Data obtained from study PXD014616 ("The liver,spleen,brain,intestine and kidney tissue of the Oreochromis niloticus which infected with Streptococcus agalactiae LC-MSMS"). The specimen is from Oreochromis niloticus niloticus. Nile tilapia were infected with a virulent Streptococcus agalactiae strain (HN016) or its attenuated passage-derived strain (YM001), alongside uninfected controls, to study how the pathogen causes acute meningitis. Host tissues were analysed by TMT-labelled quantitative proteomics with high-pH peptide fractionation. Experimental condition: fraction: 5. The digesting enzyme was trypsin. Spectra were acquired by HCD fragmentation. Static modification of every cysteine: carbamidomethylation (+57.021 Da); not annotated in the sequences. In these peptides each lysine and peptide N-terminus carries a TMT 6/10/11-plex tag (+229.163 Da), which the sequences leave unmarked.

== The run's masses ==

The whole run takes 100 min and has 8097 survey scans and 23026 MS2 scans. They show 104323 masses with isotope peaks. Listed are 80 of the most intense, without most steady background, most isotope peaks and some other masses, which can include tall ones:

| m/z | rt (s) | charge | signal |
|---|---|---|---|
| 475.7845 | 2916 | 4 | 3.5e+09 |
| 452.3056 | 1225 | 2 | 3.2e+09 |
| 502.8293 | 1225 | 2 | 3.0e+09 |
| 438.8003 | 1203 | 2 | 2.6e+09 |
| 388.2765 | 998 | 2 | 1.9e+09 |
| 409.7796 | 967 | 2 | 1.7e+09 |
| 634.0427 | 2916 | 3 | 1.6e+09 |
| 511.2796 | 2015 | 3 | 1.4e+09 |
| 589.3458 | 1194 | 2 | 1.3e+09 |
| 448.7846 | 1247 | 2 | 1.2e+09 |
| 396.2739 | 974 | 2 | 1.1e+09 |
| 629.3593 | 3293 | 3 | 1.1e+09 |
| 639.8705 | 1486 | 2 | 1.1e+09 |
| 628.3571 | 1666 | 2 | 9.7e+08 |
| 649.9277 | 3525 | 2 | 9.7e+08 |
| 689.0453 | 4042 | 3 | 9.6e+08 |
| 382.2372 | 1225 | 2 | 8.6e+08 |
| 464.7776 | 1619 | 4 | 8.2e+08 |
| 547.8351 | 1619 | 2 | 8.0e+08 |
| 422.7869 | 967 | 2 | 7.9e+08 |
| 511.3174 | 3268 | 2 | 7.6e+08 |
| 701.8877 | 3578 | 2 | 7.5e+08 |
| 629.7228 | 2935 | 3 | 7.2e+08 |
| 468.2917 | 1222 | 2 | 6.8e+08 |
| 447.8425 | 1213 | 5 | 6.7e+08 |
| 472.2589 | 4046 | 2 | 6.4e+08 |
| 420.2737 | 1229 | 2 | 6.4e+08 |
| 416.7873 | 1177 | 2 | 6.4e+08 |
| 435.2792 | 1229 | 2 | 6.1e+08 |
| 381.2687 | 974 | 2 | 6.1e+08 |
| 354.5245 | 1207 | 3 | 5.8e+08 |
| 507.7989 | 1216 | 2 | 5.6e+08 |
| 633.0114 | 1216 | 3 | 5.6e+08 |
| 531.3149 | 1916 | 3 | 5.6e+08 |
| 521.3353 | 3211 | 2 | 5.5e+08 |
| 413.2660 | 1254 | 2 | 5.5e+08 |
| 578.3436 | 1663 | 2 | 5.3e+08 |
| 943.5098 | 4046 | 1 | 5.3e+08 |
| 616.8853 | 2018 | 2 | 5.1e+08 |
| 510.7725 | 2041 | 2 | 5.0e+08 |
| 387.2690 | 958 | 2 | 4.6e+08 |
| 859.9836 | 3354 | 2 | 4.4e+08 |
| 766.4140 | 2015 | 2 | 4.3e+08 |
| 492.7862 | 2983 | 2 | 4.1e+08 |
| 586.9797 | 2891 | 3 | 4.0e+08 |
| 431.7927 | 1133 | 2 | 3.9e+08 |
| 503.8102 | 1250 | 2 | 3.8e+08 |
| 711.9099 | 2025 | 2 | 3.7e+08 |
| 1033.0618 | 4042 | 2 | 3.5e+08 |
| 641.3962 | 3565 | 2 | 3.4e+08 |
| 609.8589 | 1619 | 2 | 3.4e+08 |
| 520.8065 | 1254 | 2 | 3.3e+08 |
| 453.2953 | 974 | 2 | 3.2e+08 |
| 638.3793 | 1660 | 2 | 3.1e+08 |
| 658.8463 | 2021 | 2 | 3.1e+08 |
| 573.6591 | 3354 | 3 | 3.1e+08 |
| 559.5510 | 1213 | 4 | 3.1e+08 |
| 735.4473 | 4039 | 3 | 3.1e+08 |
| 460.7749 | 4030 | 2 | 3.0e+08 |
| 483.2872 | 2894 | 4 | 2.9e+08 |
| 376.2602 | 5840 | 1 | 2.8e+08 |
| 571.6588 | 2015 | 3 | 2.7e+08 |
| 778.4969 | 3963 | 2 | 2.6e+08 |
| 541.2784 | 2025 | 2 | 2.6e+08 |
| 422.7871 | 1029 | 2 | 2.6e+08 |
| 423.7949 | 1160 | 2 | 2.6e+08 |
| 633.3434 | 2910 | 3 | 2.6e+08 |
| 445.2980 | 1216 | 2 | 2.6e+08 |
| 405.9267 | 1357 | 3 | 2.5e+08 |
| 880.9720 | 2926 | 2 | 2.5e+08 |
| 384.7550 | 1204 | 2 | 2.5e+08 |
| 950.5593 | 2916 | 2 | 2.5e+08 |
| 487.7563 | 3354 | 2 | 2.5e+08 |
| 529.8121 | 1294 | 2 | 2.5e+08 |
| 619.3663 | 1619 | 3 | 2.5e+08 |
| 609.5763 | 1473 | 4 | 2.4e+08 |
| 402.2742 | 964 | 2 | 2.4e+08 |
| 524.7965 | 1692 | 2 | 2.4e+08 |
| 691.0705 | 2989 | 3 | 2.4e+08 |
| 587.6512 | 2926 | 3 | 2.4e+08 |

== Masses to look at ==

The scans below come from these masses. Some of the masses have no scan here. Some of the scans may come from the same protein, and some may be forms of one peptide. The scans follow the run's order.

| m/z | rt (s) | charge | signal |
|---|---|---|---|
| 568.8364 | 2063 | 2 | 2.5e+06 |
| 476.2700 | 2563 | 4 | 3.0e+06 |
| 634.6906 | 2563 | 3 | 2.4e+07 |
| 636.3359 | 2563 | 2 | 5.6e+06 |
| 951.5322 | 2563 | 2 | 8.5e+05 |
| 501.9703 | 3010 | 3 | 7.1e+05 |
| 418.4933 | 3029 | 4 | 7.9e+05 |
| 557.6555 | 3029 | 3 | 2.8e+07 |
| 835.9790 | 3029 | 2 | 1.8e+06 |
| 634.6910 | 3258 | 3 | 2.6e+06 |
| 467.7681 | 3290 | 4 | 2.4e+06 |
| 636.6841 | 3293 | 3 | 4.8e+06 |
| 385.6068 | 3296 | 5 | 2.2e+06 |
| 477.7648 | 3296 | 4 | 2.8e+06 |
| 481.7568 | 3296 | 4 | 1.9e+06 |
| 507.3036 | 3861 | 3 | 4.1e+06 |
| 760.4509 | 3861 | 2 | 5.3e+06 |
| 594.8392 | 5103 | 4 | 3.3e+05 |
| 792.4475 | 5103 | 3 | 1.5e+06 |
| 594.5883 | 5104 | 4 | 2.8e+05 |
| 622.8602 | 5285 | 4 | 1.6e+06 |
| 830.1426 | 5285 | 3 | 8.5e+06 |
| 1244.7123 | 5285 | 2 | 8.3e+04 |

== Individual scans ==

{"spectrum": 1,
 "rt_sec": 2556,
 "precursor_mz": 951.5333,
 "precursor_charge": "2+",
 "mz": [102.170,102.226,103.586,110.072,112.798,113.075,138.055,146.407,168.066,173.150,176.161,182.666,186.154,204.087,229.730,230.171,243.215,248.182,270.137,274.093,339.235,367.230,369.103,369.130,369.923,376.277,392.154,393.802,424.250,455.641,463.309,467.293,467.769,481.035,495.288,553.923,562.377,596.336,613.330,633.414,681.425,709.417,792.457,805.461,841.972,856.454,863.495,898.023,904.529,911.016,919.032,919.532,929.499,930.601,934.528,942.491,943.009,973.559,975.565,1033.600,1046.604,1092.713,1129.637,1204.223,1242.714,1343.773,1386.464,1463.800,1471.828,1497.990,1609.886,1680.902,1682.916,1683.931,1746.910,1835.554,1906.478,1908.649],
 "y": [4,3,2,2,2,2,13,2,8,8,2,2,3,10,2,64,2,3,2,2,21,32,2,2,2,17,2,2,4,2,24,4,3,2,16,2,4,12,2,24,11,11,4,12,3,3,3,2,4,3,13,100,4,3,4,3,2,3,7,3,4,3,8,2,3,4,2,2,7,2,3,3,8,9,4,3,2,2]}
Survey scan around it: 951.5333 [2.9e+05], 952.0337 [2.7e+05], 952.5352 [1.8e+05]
Labelled peaks: 376.277 is y_1 +K | 463.309 is y_2 +S | 562.377 is y_3 +V | 633.414 is y_4 +A | 805.461 is y_6 +GD | 904.529 is y_7 +V | 975.565 is y_8 +A | 1046.604 is y_9 +A | 367.230 is b_1 +H | 424.250 is b_2 +G | 495.288 is b_3 +A | 596.336 is b_4 +T | 709.417 is b_5 +I | 856.454 is b_6 +M[Oxidation] | 1129.637 is y_10-64 | 1343.773 is y_12-64 | 1471.828 is y_14-64 | 792.457 is b_6-64 | 863.495 is b_7-64 | 934.528 is b_8-64 | 1033.600 is b_9-64 | 339.235 is a_1 | 467.293 is a_3 | 681.425 is a_5 | 919.532 is p-64^2 | 943.009 is p-17^2 | 110.072 is Imm-H | 230.171 is cleaved tag
Peptide: HGATIM[Oxidation]AAVGDAVSK 0.99
From: Hemoglobin subunit alpha-B (LOC109201896, A0A669CMU2) (or a close relative)

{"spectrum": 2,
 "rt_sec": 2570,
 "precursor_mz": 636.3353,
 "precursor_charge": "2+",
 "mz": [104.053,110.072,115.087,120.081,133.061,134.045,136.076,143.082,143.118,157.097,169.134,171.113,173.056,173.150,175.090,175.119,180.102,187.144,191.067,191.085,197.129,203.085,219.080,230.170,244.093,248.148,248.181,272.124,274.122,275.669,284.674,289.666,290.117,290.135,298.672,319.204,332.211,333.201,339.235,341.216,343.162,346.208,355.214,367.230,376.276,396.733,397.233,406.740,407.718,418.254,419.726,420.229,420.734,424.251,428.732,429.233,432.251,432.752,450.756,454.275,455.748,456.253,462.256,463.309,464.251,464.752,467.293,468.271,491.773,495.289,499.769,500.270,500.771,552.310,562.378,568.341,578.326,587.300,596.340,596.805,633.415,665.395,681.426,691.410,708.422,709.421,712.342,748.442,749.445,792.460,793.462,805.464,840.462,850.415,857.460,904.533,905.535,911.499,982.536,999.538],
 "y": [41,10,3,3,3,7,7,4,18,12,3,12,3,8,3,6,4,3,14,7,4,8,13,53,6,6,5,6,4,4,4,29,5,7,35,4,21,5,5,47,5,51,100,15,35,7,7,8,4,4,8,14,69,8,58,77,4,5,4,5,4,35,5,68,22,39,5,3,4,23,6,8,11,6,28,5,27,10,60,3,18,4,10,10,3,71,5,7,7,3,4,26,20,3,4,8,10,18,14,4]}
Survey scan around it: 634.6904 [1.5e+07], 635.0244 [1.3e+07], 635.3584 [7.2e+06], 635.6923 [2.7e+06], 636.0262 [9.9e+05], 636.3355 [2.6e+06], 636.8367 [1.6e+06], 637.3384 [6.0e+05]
Against scan 1, this peptide measures about 630.40 Da lighter. The two peak together, so the shorter may have broken off the longer in the ion source. The peaks in common include that scan's b_1, b_2, b_3, b_4 and b_5.
Labelled peaks: 134.045 is y_1 +D | 191.067 is y_2 +G | 290.135 is y_3 +V | 367.230 is b_1 +H | 424.251 is b_2 +G | 495.289 is b_3 +A | 596.340 is b_4 +T | 709.421 is b_5 +I | 355.214 is b_5^2 | 840.462 is b_6 +M | 420.734 is b_6^2 | 911.499 is b_7 +A | 456.253 is b_7^2 | 982.536 is b_8 +A | 491.773 is b_8^2 | 173.056 is y_2-18 | 272.124 is y_3-18 | 343.162 is y_4-18 | 578.326 is b_4-18 | 691.410 is b_5-18 | 346.208 is b_5-18^2 | 339.235 is a_1 | 467.293 is a_3 | 568.341 is a_4 | 681.426 is a_5 | 115.087 is internal AA-28 | 143.082 is internal AA | 143.118 is internal AV-28 | 157.097 is internal VG | 171.113 is internal AV | 175.090 is internal MA-28 | 203.085 is internal MA | 274.122 is internal MAA | 104.053 is Imm-M | 110.072 is Imm-H | 230.170 is cleaved tag
Peptide: HGATIMAAVGD 0.99
From: Hemoglobin subunit alpha-B (LOC109201896, A0A669CMU2) (or a close relative)

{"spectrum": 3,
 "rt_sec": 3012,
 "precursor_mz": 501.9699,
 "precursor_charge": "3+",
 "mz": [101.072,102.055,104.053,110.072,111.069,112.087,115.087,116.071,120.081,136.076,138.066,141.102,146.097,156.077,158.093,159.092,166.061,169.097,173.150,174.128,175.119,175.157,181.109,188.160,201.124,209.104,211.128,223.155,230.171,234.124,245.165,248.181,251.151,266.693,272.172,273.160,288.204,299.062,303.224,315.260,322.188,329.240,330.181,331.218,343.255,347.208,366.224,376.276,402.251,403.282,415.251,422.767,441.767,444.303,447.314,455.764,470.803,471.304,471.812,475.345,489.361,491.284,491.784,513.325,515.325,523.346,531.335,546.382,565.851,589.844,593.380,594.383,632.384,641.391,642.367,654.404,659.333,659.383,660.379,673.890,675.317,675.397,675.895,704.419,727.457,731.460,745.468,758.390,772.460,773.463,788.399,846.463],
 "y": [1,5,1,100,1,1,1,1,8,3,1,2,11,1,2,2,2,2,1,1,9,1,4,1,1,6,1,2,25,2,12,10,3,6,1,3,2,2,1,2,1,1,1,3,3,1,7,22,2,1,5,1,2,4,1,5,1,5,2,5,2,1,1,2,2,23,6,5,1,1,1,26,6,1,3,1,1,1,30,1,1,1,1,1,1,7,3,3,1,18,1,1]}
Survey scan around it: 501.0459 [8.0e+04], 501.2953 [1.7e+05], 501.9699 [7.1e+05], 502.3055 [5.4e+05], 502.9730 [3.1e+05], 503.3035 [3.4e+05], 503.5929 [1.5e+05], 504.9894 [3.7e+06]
Labelled peaks: 376.276 is y_1 +K | 523.346 is y_2 +F | 594.383 is y_3 +A | 366.224 is y_4^2 +H | 422.767 is y_5^2 +L | 331.218 is b_1 +T | 444.303 is b_2 +L | 531.335 is b_3 +S | 660.379 is b_4 +E | 773.463 is b_5 +L | 455.764 is b_6^2 +H | 491.284 is b_7^2 +A | 513.325 is b_3-18 | 642.367 is b_4-18 | 303.224 is a_1 | 632.384 is a_4 | 745.468 is a_5 | 181.109 is internal HA-28 | 201.124 is internal LS | 209.104 is internal HA | 223.155 is internal LH-28 | 251.151 is internal LH | 322.188 is internal LHA | 102.055 is Imm-E | 110.072 is Imm-H | 120.081 is Imm-F | 230.171 is cleaved tag | 491.784 is b_7^2 13C
Peptide: TLSELHAFK 0.99
From: Hemoglobin subunit alpha-B (LOC109201896, A0A669CMU2) (or a close relative)

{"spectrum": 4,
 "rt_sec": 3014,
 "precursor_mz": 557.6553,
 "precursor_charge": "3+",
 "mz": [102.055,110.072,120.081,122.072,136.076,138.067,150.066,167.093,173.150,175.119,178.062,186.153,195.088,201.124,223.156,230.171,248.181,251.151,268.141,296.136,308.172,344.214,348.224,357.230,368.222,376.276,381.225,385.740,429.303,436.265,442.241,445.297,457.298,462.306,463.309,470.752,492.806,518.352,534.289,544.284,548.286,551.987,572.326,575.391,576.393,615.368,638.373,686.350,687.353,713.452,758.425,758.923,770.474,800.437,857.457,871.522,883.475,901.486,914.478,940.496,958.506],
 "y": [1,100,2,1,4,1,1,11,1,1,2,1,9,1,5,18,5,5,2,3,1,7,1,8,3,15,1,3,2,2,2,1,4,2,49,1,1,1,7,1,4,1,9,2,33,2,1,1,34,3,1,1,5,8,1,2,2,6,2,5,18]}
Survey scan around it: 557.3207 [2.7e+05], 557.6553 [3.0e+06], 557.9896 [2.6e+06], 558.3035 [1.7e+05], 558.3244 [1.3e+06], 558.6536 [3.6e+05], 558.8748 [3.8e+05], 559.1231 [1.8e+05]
Labelled peaks: 376.276 is y_1 +K | 463.309 is y_2 +S | 576.393 is y_3 +L | 713.452 is y_4 +H | 357.230 is y_4^2 | 770.474 is y_5 +G | 385.740 is y_5^2 | 871.522 is y_6 +T | 436.265 is y_6^2 | 492.806 is y_7^2 +L | 344.214 is b_1 +N | 457.298 is b_2 +I | 572.326 is b_3 +D | 687.353 is b_4 +D | 800.437 is b_5 +L | 901.486 is b_6 +T | 958.506 is b_7 +G | 548.286 is b_8^2 +H | 445.297 is y_2-18 | 223.156 is y_2-18^2 | 348.224 is y_4-18^2 | 883.475 is b_6-18 | 940.496 is b_7-18 | 429.303 is a_2 | 167.093 is internal GH-28 | 195.088 is internal GH | 201.124 is internal LS | 251.151 is internal HL | 296.136 is internal TGH | 308.172 is internal GHL | 110.072 is Imm-H | 230.171 is cleaved tag
Peptide: NIDDLTGHLSK 0.99
From: Hemoglobin subunit alpha-B (LOC109201896, A0A669CMU2) (or a close relative)

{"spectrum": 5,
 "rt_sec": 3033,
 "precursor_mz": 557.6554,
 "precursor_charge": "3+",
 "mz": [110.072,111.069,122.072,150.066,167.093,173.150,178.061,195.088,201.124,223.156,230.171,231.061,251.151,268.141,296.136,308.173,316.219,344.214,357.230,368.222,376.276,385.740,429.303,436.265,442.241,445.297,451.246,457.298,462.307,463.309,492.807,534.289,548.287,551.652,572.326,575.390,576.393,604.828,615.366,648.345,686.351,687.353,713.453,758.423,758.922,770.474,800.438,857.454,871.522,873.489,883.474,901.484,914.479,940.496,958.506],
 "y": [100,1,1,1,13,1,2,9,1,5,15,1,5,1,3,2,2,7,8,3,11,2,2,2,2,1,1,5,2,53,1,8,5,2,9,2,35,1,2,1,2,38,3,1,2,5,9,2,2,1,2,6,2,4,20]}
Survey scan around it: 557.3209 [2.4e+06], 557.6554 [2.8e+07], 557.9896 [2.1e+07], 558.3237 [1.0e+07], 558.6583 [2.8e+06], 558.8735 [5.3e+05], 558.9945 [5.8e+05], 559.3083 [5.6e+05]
The same precursor as scan 4 and at about the same time. Shared peaks include scan 4's y_3, y_4, y_4^2, y_5, y_5^2, y_6, y_6^2 and y_7^2.
Labelled peaks: 376.276 is y_1 +K | 463.309 is y_2 +S | 576.393 is y_3 +L | 713.453 is y_4 +H | 357.230 is y_4^2 | 770.474 is y_5 +G | 385.740 is y_5^2 | 871.522 is y_6 +T | 436.265 is y_6^2 | 492.807 is y_7^2 +L | 344.214 is b_1 +N | 457.298 is b_2 +I | 572.326 is b_3 +D | 687.353 is b_4 +D | 800.438 is b_5 +L | 901.484 is b_6 +T | 958.506 is b_7 +G | 548.287 is b_8^2 +H | 604.828 is b_9^2 +L | 648.345 is b_10^2 +S | 445.297 is y_2-18 | 223.156 is y_2-18^2 | 883.474 is b_6-18 | 940.496 is b_7-18 | 316.219 is a_1 | 429.303 is a_2 | 873.489 is a_6 | 551.652 is p-18^3 | 167.093 is internal GH-28 | 195.088 is internal GH | 201.124 is internal LS | 231.061 is internal DD | 251.151 is internal HL | 296.136 is internal TGH | 308.173 is internal GHL | 110.072 is Imm-H | 230.171 is cleaved tag
Peptide: NIDDLTGHLSK 0.99
From: Hemoglobin subunit alpha-B (LOC109201896, A0A669CMU2) (or a close relative)

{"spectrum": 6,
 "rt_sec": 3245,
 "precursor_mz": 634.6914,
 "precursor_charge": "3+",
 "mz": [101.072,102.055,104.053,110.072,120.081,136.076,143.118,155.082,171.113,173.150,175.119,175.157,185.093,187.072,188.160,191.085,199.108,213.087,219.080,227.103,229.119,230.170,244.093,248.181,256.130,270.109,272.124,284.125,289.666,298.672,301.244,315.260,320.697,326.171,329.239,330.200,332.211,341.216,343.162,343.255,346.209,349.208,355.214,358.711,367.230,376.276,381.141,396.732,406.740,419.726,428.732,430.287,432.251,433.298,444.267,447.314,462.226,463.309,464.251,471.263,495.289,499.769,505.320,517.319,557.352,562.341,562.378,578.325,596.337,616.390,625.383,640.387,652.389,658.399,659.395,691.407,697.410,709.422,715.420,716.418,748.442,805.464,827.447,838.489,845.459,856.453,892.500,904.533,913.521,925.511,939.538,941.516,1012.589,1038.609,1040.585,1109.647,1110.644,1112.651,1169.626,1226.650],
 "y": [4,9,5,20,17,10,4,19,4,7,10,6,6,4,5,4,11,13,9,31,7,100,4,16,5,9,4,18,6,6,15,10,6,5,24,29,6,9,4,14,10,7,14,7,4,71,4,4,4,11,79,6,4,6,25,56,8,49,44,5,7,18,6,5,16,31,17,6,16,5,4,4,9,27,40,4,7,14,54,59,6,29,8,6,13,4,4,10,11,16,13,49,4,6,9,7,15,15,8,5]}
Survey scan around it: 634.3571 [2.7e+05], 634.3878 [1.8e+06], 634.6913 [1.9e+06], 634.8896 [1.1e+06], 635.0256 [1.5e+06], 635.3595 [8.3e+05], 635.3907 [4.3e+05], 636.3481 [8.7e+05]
The same neutral mass as scan 1, at another charge, but 11 min later. Shared peaks include scan 1's b_4, b_5, b_6, y_1, y_2, y_3, y_6 and y_7.
Labelled peaks: 376.276 is y_1 +K | 463.309 is y_2 +S | 562.378 is y_3 +V | 748.442 is y_5 +DA | 805.464 is y_6 +G | 904.533 is y_7 +V | 367.230 is b_1 +H | 495.289 is b_3 +GA | 596.337 is b_4 +T | 298.672 is b_4^2 | 709.422 is b_5 +I | 355.214 is b_5^2 | 856.453 is b_6 +M[Oxidation] | 428.732 is b_6^2 | 464.251 is b_7^2 +A | 499.769 is b_8^2 +A | 616.390 is y_4-17 | 578.325 is b_4-18 | 289.666 is b_4-18^2 | 691.407 is b_5-18 | 346.209 is b_5-18^2 | 419.726 is b_6-18^2 | 244.093 is internal GDA | 272.124 is internal VGD | 343.162 is internal AVGD | 104.053 is Imm-M | 110.072 is Imm-H | 230.170 is cleaved tag
Peptide: HGATIM[Oxidation]AAVGDAVSK 0.99
From: Hemoglobin subunit alpha-B (LOC109201896, A0A669CMU2) (or a close relative)

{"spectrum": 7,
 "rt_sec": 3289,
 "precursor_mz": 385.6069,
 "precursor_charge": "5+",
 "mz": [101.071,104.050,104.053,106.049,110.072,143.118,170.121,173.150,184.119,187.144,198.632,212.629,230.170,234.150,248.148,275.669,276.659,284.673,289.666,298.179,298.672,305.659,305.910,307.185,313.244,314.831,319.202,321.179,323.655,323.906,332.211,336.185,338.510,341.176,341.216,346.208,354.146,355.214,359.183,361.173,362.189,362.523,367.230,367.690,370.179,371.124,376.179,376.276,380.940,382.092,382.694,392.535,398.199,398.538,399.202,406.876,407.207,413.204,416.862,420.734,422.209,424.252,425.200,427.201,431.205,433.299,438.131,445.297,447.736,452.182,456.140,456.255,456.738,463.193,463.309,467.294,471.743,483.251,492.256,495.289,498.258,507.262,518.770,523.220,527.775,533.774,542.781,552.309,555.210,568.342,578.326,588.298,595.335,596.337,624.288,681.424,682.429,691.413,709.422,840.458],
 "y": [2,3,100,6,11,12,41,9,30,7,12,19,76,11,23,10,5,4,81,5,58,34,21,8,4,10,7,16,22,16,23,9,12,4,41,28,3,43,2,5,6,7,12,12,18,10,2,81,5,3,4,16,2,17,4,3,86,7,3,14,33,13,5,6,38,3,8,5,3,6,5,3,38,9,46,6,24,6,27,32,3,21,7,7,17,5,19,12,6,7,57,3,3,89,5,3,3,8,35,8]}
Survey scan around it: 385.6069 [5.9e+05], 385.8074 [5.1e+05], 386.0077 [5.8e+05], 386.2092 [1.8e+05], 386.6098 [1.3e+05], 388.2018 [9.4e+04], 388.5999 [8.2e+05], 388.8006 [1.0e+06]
Compared with scan 6, the neutral mass is about 21.95 Da heavier. Recurring here: scan 6's b_1, b_3, b_4, b_4^2, b_5, b_5^2, y_1 and y_2.
Labelled peaks: 376.276 is y_1 +K | 463.309 is y_2 +S | 422.209 is y_6^2 | 471.743 is y_7^2 +V | 507.262 is y_8^2 +A | 542.781 is y_9^2 +A | 367.230 is b_1 +H | 184.119 is b_1^2 | 424.252 is b_2 +G | 212.629 is b_2^2 | 495.289 is b_3 +A | 248.148 is b_3^2 | 596.337 is b_4 +T | 298.672 is b_4^2 | 709.422 is b_5 +I | 355.214 is b_5^2 | 840.458 is b_6 +M | 420.734 is b_6^2 | 456.255 is b_7^2 +A | 445.297 is y_2-18 | 413.204 is y_6-18^2 | 498.258 is y_8-18^2 | 533.774 is y_9-18^2 | 578.326 is b_4-18 | 289.666 is b_4-18^2 | 691.413 is b_5-18 | 346.208 is b_5-18^2 | 467.294 is a_3 | 568.342 is a_4 | 681.424 is a_5 | 104.053 is Imm-M | 110.072 is Imm-H | 230.170 is cleaved tag
Peptide: HGATIMAAVGDAVSK plus a calcium ion in place of two protons (+37.947 Da), site not determined 0.90
From: Hemoglobin subunit alpha-B (LOC109201896, A0A669CMU2) (or a close relative)

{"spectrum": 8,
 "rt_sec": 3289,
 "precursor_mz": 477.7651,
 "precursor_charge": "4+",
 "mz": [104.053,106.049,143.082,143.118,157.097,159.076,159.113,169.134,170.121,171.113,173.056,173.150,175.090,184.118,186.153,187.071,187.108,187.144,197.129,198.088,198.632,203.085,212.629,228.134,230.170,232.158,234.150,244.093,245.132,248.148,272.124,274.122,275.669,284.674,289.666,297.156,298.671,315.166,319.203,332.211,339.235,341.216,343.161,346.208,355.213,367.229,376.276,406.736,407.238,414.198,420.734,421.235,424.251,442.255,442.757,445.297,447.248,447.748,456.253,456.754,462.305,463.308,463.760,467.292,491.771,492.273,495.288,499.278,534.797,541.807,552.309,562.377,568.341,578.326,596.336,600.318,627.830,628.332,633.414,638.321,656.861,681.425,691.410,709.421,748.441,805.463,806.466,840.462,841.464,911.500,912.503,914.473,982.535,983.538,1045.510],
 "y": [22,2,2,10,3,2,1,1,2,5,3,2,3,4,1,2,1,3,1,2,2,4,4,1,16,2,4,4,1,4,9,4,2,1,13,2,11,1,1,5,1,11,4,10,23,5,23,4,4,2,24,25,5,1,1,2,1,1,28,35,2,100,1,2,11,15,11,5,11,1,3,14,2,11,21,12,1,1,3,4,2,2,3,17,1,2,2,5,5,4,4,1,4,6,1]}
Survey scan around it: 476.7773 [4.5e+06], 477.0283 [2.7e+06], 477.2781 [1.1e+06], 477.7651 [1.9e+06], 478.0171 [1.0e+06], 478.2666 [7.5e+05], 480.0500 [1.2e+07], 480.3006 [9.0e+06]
Labelled peaks: none made
Peptide: none found

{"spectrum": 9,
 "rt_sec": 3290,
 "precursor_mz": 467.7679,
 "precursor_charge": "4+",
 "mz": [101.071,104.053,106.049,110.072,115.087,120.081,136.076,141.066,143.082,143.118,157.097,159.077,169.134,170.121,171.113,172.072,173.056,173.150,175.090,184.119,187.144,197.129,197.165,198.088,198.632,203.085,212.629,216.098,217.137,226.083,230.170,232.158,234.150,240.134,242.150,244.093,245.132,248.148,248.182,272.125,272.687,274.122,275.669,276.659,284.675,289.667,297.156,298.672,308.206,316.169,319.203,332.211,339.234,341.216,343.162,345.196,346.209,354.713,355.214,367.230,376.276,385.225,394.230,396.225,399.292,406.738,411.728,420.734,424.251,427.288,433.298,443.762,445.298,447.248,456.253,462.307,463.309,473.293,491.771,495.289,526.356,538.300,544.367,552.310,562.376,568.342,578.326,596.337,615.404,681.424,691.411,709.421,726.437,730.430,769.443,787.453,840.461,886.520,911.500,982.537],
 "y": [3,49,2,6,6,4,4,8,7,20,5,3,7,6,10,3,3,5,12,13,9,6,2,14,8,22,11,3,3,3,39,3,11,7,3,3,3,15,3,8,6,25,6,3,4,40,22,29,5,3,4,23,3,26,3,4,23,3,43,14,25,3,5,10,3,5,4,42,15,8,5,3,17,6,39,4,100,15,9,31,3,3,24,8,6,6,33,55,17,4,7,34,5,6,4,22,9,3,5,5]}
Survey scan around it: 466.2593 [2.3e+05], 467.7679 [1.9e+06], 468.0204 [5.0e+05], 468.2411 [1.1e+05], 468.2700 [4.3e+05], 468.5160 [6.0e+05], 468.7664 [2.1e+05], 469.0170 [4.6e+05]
Labelled peaks: none made
Peptide: unidentified

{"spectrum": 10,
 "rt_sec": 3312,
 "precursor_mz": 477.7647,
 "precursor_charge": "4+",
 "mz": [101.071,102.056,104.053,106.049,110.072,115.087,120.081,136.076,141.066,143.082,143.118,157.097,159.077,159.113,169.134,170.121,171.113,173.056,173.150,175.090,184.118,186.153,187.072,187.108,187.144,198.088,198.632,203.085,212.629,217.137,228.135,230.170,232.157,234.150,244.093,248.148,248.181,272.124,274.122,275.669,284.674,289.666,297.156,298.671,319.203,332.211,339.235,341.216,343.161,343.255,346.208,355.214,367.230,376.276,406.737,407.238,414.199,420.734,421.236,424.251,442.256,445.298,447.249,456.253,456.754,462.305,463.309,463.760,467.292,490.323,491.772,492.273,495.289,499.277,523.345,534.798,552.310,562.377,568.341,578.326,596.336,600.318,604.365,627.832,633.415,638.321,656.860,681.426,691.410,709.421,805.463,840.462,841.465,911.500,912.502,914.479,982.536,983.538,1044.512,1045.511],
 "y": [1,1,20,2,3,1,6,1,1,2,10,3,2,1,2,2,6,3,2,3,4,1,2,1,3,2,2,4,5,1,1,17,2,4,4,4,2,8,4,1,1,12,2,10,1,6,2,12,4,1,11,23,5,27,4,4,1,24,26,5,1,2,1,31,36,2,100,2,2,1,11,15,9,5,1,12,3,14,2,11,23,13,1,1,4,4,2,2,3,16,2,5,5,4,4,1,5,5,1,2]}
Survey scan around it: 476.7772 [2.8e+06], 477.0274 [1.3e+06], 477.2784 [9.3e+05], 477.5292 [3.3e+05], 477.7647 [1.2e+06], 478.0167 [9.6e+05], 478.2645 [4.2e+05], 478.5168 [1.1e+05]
Compared with scan 6, the neutral mass is about 5.98 Da heavier. The peaks in common include that scan's b_3, b_4, b_4^2, b_5, b_5^2, y_1, y_2 and y_3.
Labelled peaks: 376.276 is y_1 +K | 463.309 is y_2 +S | 232.157 is y_2^2 | 562.377 is y_3 +V | 633.415 is y_4 +A | 463.760 is y_7^2 +VGD[Cation:Na] | 499.277 is y_8^2 +A | 534.798 is y_9^2 +A | 600.318 is y_10^2 +M | 656.860 is y_11^2 +I | 367.230 is b_1 +H | 184.118 is b_1^2 | 424.251 is b_2 +G | 212.629 is b_2^2 | 495.289 is b_3 +A | 248.148 is b_3^2 | 596.336 is b_4 +T | 298.671 is b_4^2 | 709.421 is b_5 +I | 355.214 is b_5^2 | 840.462 is b_6 +M | 420.734 is b_6^2 | 911.500 is b_7 +A | 456.253 is b_7^2 | 982.536 is b_8 +A | 491.772 is b_8^2 | 638.321 is b_11^2 +VGD[Cation:Na] | 445.298 is y_2-18 | 578.326 is b_4-18 | 289.666 is b_4-18^2 | 691.410 is b_5-18 | 346.208 is b_5-18^2 | 447.249 is b_7-18^2 | 339.235 is a_1 | 467.292 is a_3 | 568.341 is a_4 | 681.426 is a_5 | 115.087 is internal AA-28 | 143.082 is internal AA | 143.118 is internal AV-28 | 157.097 is internal VG | 159.113 is internal VS-28 | 171.113 is internal AV | 175.090 is internal MA-28 | 187.108 is internal VS | 203.085 is internal MA | 228.135 is internal AVG | 274.122 is internal MAA | 104.053 is Imm-M | 110.072 is Imm-H | 230.170 is cleaved tag | 456.754 is b_7^2 13C | 912.502 is b_7 13C | 983.538 is b_8 13C
Peptide: HGATIMAAVGDAVSK plus a sodium ion in place of a proton (+21.982 Da), site not determined 0.90
From: Hemoglobin subunit alpha-B (LOC109201896, A0A669CMU2) (or a close relative)

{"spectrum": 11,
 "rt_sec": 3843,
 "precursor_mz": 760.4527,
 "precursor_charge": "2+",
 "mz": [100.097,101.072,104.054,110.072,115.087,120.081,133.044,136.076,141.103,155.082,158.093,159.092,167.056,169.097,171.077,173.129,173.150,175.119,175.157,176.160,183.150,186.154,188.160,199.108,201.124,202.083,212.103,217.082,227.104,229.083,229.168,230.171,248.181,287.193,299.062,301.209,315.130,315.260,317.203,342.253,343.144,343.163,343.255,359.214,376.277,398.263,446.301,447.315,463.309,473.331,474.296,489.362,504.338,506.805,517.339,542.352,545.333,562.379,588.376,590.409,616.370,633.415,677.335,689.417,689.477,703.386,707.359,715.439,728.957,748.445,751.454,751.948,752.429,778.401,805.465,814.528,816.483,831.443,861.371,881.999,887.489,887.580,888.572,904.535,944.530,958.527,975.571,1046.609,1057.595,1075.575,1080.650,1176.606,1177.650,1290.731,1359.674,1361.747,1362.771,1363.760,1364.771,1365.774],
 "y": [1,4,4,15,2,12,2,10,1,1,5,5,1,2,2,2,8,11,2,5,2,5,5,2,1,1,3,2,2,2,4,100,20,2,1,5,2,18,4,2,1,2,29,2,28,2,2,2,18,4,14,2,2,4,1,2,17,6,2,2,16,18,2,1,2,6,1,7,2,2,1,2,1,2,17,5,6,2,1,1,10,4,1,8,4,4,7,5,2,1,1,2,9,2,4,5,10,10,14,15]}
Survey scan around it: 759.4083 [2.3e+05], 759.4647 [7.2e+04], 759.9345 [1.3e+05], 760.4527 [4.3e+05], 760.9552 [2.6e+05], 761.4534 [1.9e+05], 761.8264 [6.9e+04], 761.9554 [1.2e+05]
Relative to scan 1, the neutral mass is about 382.16 Da lighter. The peaks in common include that scan's y_1, y_2, y_3, y_4, y_6, y_7, y_8 and y_9. Shifted by that mass: scan 1's b_6 to 474.296 (b_2 here).
Labelled peaks: 376.277 is y_1 +K | 463.309 is y_2 +S | 562.379 is y_3 +V | 633.415 is y_4 +A | 748.445 is y_5 +D | 805.465 is y_6 +G | 904.535 is y_7 +V | 975.571 is y_8 +A | 1046.609 is y_9 +A | 1177.650 is y_10 +M | 343.255 is b_1 +I | 474.296 is b_2 +M | 545.333 is b_3 +A | 616.370 is b_4 +A | 715.439 is b_5 +V | 887.489 is b_7 +GD | 958.527 is b_8 +A | 1057.595 is b_9 +V | 315.260 is a_1 | 446.301 is a_2 | 517.339 is a_3 | 588.376 is a_4 | 751.454 is p-18^2 | 343.163 is internal AVGD | 104.054 is Imm-M | 230.171 is cleaved tag
Peptide: IMAAVGDAVSK 0.99
From: Hemoglobin subunit alpha-B (LOC109201896, A0A669CMU2) (or a close relative)

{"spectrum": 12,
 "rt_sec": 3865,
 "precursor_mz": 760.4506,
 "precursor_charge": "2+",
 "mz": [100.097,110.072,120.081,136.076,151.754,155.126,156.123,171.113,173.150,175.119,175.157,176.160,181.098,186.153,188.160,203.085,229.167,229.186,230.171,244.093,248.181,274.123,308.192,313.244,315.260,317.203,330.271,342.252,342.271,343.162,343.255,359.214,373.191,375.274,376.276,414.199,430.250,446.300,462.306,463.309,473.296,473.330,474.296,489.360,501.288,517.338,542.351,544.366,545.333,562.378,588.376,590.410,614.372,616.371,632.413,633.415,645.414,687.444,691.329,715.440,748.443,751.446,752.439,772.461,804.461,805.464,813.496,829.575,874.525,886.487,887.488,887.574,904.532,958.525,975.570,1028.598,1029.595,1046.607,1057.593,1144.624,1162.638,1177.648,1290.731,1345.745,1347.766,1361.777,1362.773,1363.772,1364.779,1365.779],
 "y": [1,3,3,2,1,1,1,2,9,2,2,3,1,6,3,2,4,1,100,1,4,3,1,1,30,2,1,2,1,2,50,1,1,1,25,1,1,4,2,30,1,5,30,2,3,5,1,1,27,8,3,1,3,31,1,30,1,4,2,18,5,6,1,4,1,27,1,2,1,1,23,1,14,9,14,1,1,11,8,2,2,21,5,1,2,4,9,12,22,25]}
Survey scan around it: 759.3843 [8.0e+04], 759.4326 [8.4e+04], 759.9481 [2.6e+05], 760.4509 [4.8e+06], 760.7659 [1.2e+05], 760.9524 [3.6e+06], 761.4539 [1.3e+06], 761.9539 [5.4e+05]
Same precursor as scan 11 and at about the same time. The peaks in common include that scan's y_3, y_4, y_5, y_6, y_7, y_8, y_9 and y_10.
Labelled peaks: 376.276 is y_1 +K | 463.309 is y_2 +S | 562.378 is y_3 +V | 633.415 is y_4 +A | 748.443 is y_5 +D | 805.464 is y_6 +G | 904.532 is y_7 +V | 975.570 is y_8 +A | 1046.607 is y_9 +A | 1177.648 is y_10 +M | 343.255 is b_1 +I | 474.296 is b_2 +M | 545.333 is b_3 +A | 616.371 is b_4 +A | 715.440 is b_5 +V | 772.461 is b_6 +G | 887.488 is b_7 +D | 958.525 is b_8 +A | 1057.593 is b_9 +V | 1144.624 is b_10 +S | 544.366 is y_3-18 | 1028.598 is y_9-18 | 315.260 is a_1 | 446.300 is a_2 | 517.338 is a_3 | 588.376 is a_4 | 687.444 is a_5 | 1029.595 is a_9 | 751.446 is p-18^2 | 171.113 is internal AV | 203.085 is internal MA | 244.093 is internal GDA | 274.123 is internal MAA | 343.162 is internal AVGD | 373.191 is internal MAAV | 230.171 is cleaved tag
Peptide: IMAAVGDAVSK 0.99
From: Hemoglobin subunit alpha-B (LOC109201896, A0A669CMU2) (or a close relative)

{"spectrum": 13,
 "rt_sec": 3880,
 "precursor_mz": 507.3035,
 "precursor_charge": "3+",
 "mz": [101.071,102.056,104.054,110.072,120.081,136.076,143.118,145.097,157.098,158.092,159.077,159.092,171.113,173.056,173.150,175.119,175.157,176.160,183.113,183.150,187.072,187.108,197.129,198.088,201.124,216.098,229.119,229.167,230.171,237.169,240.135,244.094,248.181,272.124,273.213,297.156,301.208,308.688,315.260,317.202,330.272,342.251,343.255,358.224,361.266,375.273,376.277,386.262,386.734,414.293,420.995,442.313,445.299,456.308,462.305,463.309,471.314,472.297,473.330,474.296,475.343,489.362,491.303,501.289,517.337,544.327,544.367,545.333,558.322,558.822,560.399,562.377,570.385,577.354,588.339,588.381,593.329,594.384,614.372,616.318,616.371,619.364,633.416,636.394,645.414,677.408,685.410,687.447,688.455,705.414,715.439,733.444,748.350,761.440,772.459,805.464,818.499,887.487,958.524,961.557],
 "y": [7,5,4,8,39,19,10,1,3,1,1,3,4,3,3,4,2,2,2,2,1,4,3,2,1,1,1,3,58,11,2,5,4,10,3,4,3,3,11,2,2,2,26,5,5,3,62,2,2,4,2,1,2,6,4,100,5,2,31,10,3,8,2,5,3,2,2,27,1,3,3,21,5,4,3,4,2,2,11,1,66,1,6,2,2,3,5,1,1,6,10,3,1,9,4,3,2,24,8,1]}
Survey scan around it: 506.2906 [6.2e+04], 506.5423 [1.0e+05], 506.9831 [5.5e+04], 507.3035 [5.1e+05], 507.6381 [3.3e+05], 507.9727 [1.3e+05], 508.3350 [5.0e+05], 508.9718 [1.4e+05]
The same neutral mass as scan 12, in a different charge state and at about the same time. The peaks in common include scan 12's b_6, b_7, b_8, y_1, y_2, y_3, y_4 and y_6.
Labelled peaks: 376.277 is y_1 +K | 463.309 is y_2 +S | 562.377 is y_3 +V | 633.416 is y_4 +A | 805.464 is y_6 +GD | 343.255 is b_1 +I | 474.296 is b_2 +M | 545.333 is b_3 +A | 616.371 is b_4 +A | 715.439 is b_5 +V | 772.459 is b_6 +G | 887.487 is b_7 +D | 958.524 is b_8 +A | 445.299 is y_2-18 | 544.367 is y_3-18 | 315.260 is a_1 | 517.337 is a_3 | 687.447 is a_5 | 143.118 is internal AV-28 | 157.098 is internal VG | 159.077 is internal DA-28 | 171.113 is internal AV | 173.056 is internal GD | 187.072 is internal DA | 187.108 is internal VS | 244.094 is internal GDA | 272.124 is internal VGD | 104.054 is Imm-M | 230.171 is cleaved tag
Peptide: IMAAVGDAVSK 0.99
From: Hemoglobin subunit alpha-B (LOC109201896, A0A669CMU2) (or a close relative)

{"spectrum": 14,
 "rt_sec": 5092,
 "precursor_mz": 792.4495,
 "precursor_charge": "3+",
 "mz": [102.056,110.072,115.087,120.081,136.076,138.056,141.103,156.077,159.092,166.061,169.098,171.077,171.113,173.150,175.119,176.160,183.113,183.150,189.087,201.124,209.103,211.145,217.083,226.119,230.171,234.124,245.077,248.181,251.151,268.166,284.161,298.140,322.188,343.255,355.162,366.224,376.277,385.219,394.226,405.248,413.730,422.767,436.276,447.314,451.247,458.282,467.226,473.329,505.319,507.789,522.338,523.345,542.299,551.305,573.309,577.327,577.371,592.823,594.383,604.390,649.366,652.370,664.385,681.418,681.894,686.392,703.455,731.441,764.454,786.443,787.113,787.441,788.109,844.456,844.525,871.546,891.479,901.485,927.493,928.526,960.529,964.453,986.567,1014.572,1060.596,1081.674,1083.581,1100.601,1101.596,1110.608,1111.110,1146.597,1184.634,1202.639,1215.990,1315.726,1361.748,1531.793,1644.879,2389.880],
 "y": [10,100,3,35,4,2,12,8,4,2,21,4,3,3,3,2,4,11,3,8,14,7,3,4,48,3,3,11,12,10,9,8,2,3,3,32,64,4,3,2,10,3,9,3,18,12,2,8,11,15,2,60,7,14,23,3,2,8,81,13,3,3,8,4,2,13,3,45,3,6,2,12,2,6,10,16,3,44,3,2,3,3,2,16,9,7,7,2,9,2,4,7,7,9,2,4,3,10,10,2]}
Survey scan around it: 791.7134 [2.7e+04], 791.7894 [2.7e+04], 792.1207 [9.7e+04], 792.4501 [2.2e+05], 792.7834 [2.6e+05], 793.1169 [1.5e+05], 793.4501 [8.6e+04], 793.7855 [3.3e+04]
Relative to scan 3, this peptide measures about 871.44 Da heavier. Recurring here: that scan's y_1, y_2, y_3, y_4^2 and y_5^2. Moved by the same mass, divided by the ion's charge: that scan's b_1 to 1202.639 (b_10 here), b_2 to 1315.726 (b_11 here), b_5 to 1644.879 (b_14 here), b_6^2 to 891.479 (b_15^2 here).
Labelled peaks: 376.277 is y_1 +K | 523.345 is y_2 +F | 594.383 is y_3 +A | 731.441 is y_4 +H | 366.224 is y_4^2 | 844.525 is y_5 +L | 422.767 is y_5^2 | 1060.596 is y_7 +SE | 343.255 is b_1 +I | 458.282 is b_2 +D | 573.309 is b_3 +D | 686.392 is b_4 +L | 787.441 is b_5 +T | 844.456 is b_6 +G | 901.485 is b_7 +G | 1014.572 is b_8 +L | 1101.596 is b_9 +S | 1202.639 is b_10 +T | 1315.726 is b_11 +L | 1644.879 is b_14 +SEL | 891.479 is b_15^2 +H | 1083.581 is b_9-18 | 1184.634 is b_10-18 | 986.567 is a_8 | 786.443 is p-18^3 | 171.077 is internal ST-18 | 171.113 is internal GL | 183.113 is internal LS-18 | 189.087 is internal ST | 201.124 is internal LS | 209.103 is internal HA | 217.083 is internal SE | 251.151 is internal LH | 322.188 is internal LHA | 467.226 is internal SELH | 102.056 is Imm-E | 110.072 is Imm-H | 120.081 is Imm-F | 230.171 is cleaved tag
Peptide: IDDLTGGLSTLSELHAFK 0.99
From: Hemoglobin subunit alpha-B (LOC109201896, A0A669CMU2) (or a close relative)

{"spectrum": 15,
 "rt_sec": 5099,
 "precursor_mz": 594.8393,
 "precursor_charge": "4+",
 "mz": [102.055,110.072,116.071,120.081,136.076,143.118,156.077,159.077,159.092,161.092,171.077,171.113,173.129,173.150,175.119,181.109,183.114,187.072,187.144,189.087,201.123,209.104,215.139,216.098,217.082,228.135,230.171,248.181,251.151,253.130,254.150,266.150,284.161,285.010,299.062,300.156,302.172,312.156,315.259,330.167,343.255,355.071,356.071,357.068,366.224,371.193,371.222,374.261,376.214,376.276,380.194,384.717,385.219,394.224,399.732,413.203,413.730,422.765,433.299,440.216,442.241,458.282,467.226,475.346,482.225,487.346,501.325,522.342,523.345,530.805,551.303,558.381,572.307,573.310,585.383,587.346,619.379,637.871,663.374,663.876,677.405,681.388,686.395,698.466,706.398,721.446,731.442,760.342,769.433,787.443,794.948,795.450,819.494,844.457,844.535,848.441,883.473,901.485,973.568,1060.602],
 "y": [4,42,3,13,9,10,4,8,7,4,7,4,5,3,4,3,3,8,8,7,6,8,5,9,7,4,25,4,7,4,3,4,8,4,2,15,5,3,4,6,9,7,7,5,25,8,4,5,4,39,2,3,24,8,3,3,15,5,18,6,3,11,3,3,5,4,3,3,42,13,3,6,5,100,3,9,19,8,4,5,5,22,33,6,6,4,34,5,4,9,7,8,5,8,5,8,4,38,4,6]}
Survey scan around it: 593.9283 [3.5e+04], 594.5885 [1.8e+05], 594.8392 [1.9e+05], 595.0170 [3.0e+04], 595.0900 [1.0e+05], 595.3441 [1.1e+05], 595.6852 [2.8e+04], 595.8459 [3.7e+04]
Labelled peaks: 376.276 is y_1 +K | 523.345 is y_2 +F | 731.442 is y_4 +HA | 366.224 is y_4^2 | 422.765 is y_5^2 +L | 973.568 is y_6 +E | 1060.602 is y_7 +S | 530.805 is y_7^2 | 587.346 is y_8^2 +L | 637.871 is y_9^2 +T | 681.388 is y_10^2 +S | 794.948 is y_13^2 +GGL | 343.255 is b_1 +I | 458.282 is b_2 +D | 573.310 is b_3 +D | 686.395 is b_4 +L | 787.443 is b_5 +T | 844.457 is b_6 +G | 901.485 is b_7 +G | 769.433 is b_5-18 | 883.473 is b_7-18 | 315.259 is a_1 | 143.118 is internal GL-28 | 159.077 is internal TG | 161.092 is internal ST-28 | 171.077 is internal ST-18 | 171.113 is internal GL | 173.129 is internal LS-28 | 181.109 is internal HA-28 | 183.114 is internal LS-18 | 187.144 is internal LT-28 | 189.087 is internal ST | 201.123 is internal LS | 209.104 is internal HA | 215.139 is internal LT | 216.098 is internal TGG | 217.082 is internal SE | 228.135 is internal GGL | 251.151 is internal LH | 284.161 is internal LST-18 | 302.172 is internal LST | 312.156 is internal DLT-18 | 330.167 is internal DLT | 380.194 is internal ELH | 467.226 is internal SELH | 102.055 is Imm-E | 110.072 is Imm-H | 120.081 is Imm-F | 230.171 is cleaved tag | 795.450 is y_13^2 13C
Peptide: IDDLTGGLSTLSELHAFK picked at isotope +1 0.99
From: Hemoglobin subunit alpha-B (LOC109201896, A0A669CMU2) (or a close relative)

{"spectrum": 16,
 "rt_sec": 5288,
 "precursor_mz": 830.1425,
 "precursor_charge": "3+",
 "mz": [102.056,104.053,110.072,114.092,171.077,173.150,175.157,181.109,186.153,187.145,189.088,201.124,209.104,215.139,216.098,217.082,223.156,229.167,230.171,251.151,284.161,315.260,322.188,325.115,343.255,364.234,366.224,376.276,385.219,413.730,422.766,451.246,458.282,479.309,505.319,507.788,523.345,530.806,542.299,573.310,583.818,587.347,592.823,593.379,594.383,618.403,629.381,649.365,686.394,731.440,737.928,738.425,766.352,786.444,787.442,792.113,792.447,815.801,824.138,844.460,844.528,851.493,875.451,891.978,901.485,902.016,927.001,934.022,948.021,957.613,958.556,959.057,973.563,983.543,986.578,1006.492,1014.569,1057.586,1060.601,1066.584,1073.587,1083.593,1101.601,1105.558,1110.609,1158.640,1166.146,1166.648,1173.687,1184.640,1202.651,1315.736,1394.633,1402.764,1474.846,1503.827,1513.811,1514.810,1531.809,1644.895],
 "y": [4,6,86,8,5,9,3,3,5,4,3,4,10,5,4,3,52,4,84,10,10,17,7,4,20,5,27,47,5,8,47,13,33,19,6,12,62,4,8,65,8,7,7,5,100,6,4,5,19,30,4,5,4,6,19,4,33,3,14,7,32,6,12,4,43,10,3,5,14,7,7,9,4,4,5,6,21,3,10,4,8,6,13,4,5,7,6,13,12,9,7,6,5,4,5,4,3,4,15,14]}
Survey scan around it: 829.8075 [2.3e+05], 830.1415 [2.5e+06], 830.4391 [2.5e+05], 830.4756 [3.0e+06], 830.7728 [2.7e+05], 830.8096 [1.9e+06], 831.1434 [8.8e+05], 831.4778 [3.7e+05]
Against scan 14, the neutral mass is about 113.08 Da heavier. Recurring here: that scan's b_5, b_6, b_7, b_8, b_9, b_10, b_11 and b_14. Moved by the same mass, divided by the ion's charge: scan 14's y_4 to 844.528 (y_5 here), y_4^2 to 422.766 (y_5^2 here), y_5 to 957.613 (y_6 here), y_5^2 to 479.309 (y_6^2 here), y_7 to 1173.687 (y_8 here).
Labelled peaks: 844.528 is y_5 | 422.766 is y_5^2 | 957.613 is y_6 +L | 479.309 is y_6^2 | 1173.687 is y_8 +SE | 587.347 is y_8^2 | 1474.846 is y_11 +STL | 737.928 is y_11^2 | 851.493 is y_14^2 +GGL | 902.016 is y_15^2 +T | 958.556 is y_16^2 +L | 1073.587 is y_18^2 +DD | 343.255 is b_1 +I | 458.282 is b_2 +D | 573.310 is b_3 +D | 686.394 is b_4 +L | 787.442 is b_5 +T | 844.460 is b_6 +G | 901.485 is b_7 +G | 1014.569 is b_8 +L | 1101.601 is b_9 +S | 1202.651 is b_10 +T | 1315.736 is b_11 +L | 1402.764 is b_12 +S | 1531.809 is b_13 +E | 1644.895 is b_14 +L | 927.001 is b_16^2 +HA | 114.092 is y_1-18 | 1083.593 is b_9-18 | 1184.640 is b_10-18 | 1513.811 is b_13-18 | 315.260 is a_1 | 986.578 is a_8 | 824.138 is p-18^3 | 171.077 is internal ST-18 | 181.109 is internal HA-28 | 187.145 is internal LT-28 | 189.088 is internal ST | 201.124 is internal LS | 209.104 is internal HA | 215.139 is internal LT | 216.098 is internal TGG | 217.082 is internal SE | 223.156 is internal LH-28 | 251.151 is internal LH | 322.188 is internal LHA | 102.056 is Imm-E | 110.072 is Imm-H | 230.171 is cleaved tag | 738.425 is y_11^2 13C | 959.057 is y_16^2 13C | 1514.810 is b_13-18 13C
Peptide: IDDLTGGLSTLSELHAFKL 0.99
From: Hemoglobin subunit alpha-B (LOC109201896, A0A669CMU2) (or a close relative)

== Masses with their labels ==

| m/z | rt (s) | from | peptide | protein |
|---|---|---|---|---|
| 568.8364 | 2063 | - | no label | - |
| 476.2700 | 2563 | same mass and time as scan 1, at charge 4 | HGATIM[Oxidation]AAVGDAVSK | Hemoglobin subunit alpha-B (A0A669CMU2) (or a close relative) |
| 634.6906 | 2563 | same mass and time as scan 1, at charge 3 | HGATIM[Oxidation]AAVGDAVSK | Hemoglobin subunit alpha-B (A0A669CMU2) (or a close relative) |
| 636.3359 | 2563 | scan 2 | HGATIMAAVGD | Hemoglobin subunit alpha-B (A0A669CMU2) (or a close relative) |
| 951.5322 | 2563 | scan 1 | HGATIM[Oxidation]AAVGDAVSK | Hemoglobin subunit alpha-B (A0A669CMU2) (or a close relative) |
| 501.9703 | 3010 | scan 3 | TLSELHAFK | Hemoglobin subunit alpha-B (A0A669CMU2) (or a close relative) |
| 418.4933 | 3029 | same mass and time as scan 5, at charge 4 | NIDDLTGHLSK | Hemoglobin subunit alpha-B (A0A669CMU2) (or a close relative) |
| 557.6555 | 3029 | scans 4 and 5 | NIDDLTGHLSK | Hemoglobin subunit alpha-B (A0A669CMU2) (or a close relative) |
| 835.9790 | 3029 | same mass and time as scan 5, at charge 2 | NIDDLTGHLSK | Hemoglobin subunit alpha-B (A0A669CMU2) (or a close relative) |
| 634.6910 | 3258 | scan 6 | HGATIM[Oxidation]AAVGDAVSK | Hemoglobin subunit alpha-B (A0A669CMU2) (or a close relative) |
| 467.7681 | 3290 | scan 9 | no label | - |
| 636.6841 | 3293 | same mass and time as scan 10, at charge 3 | HGATIMAAVGDAVSK plus a sodium ion in place of a proton (+21.982 Da), site not determined | Hemoglobin subunit alpha-B (A0A669CMU2) (or a close relative) |
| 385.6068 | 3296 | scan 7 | HGATIMAAVGDAVSK and a calcium ion in place of two protons (+37.947 Da), position not fixed by the fragments | Hemoglobin subunit alpha-B (A0A669CMU2) (or a close relative) |
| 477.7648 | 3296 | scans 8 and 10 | HGATIMAAVGDAVSK, carrying a sodium ion in place of a proton (+21.982 Da) at an undetermined site | Hemoglobin subunit alpha-B (A0A669CMU2) (or a close relative) |
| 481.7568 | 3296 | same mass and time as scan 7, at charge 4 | HGATIMAAVGDAVSK and a calcium ion in place of two protons (+37.947 Da), position not fixed by the fragments | Hemoglobin subunit alpha-B (A0A669CMU2) (or a close relative) |
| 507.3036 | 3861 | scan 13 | IMAAVGDAVSK | Hemoglobin subunit alpha-B (A0A669CMU2) (or a close relative) |
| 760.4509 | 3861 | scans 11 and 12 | IMAAVGDAVSK | Hemoglobin subunit alpha-B (A0A669CMU2) (or a close relative) |
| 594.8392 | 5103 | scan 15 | IDDLTGGLSTLSELHAFK picked at isotope +1 | Hemoglobin subunit alpha-B (A0A669CMU2) (or a close relative) |
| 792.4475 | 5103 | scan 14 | IDDLTGGLSTLSELHAFK | Hemoglobin subunit alpha-B (A0A669CMU2) (or a close relative) |
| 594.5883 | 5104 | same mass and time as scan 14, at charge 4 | IDDLTGGLSTLSELHAFK | Hemoglobin subunit alpha-B (A0A669CMU2) (or a close relative) |
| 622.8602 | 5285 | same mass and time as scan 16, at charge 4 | IDDLTGGLSTLSELHAFKL | Hemoglobin subunit alpha-B (A0A669CMU2) (or a close relative) |
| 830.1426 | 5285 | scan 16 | IDDLTGGLSTLSELHAFKL | Hemoglobin subunit alpha-B (A0A669CMU2) (or a close relative) |
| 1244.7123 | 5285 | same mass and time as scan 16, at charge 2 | IDDLTGGLSTLSELHAFKL | Hemoglobin subunit alpha-B (A0A669CMU2) (or a close relative) |

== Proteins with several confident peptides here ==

- Scans 1, 2, 3, 4, 5, 6, 7, 10, 11, 12, 13, 14, 15 and 16: 7 peptides of Hemoglobin subunit alpha-B (LOC109201896, A0A669CMU2). These scans cover residues 94-127 and 200-210 of its 269 residues.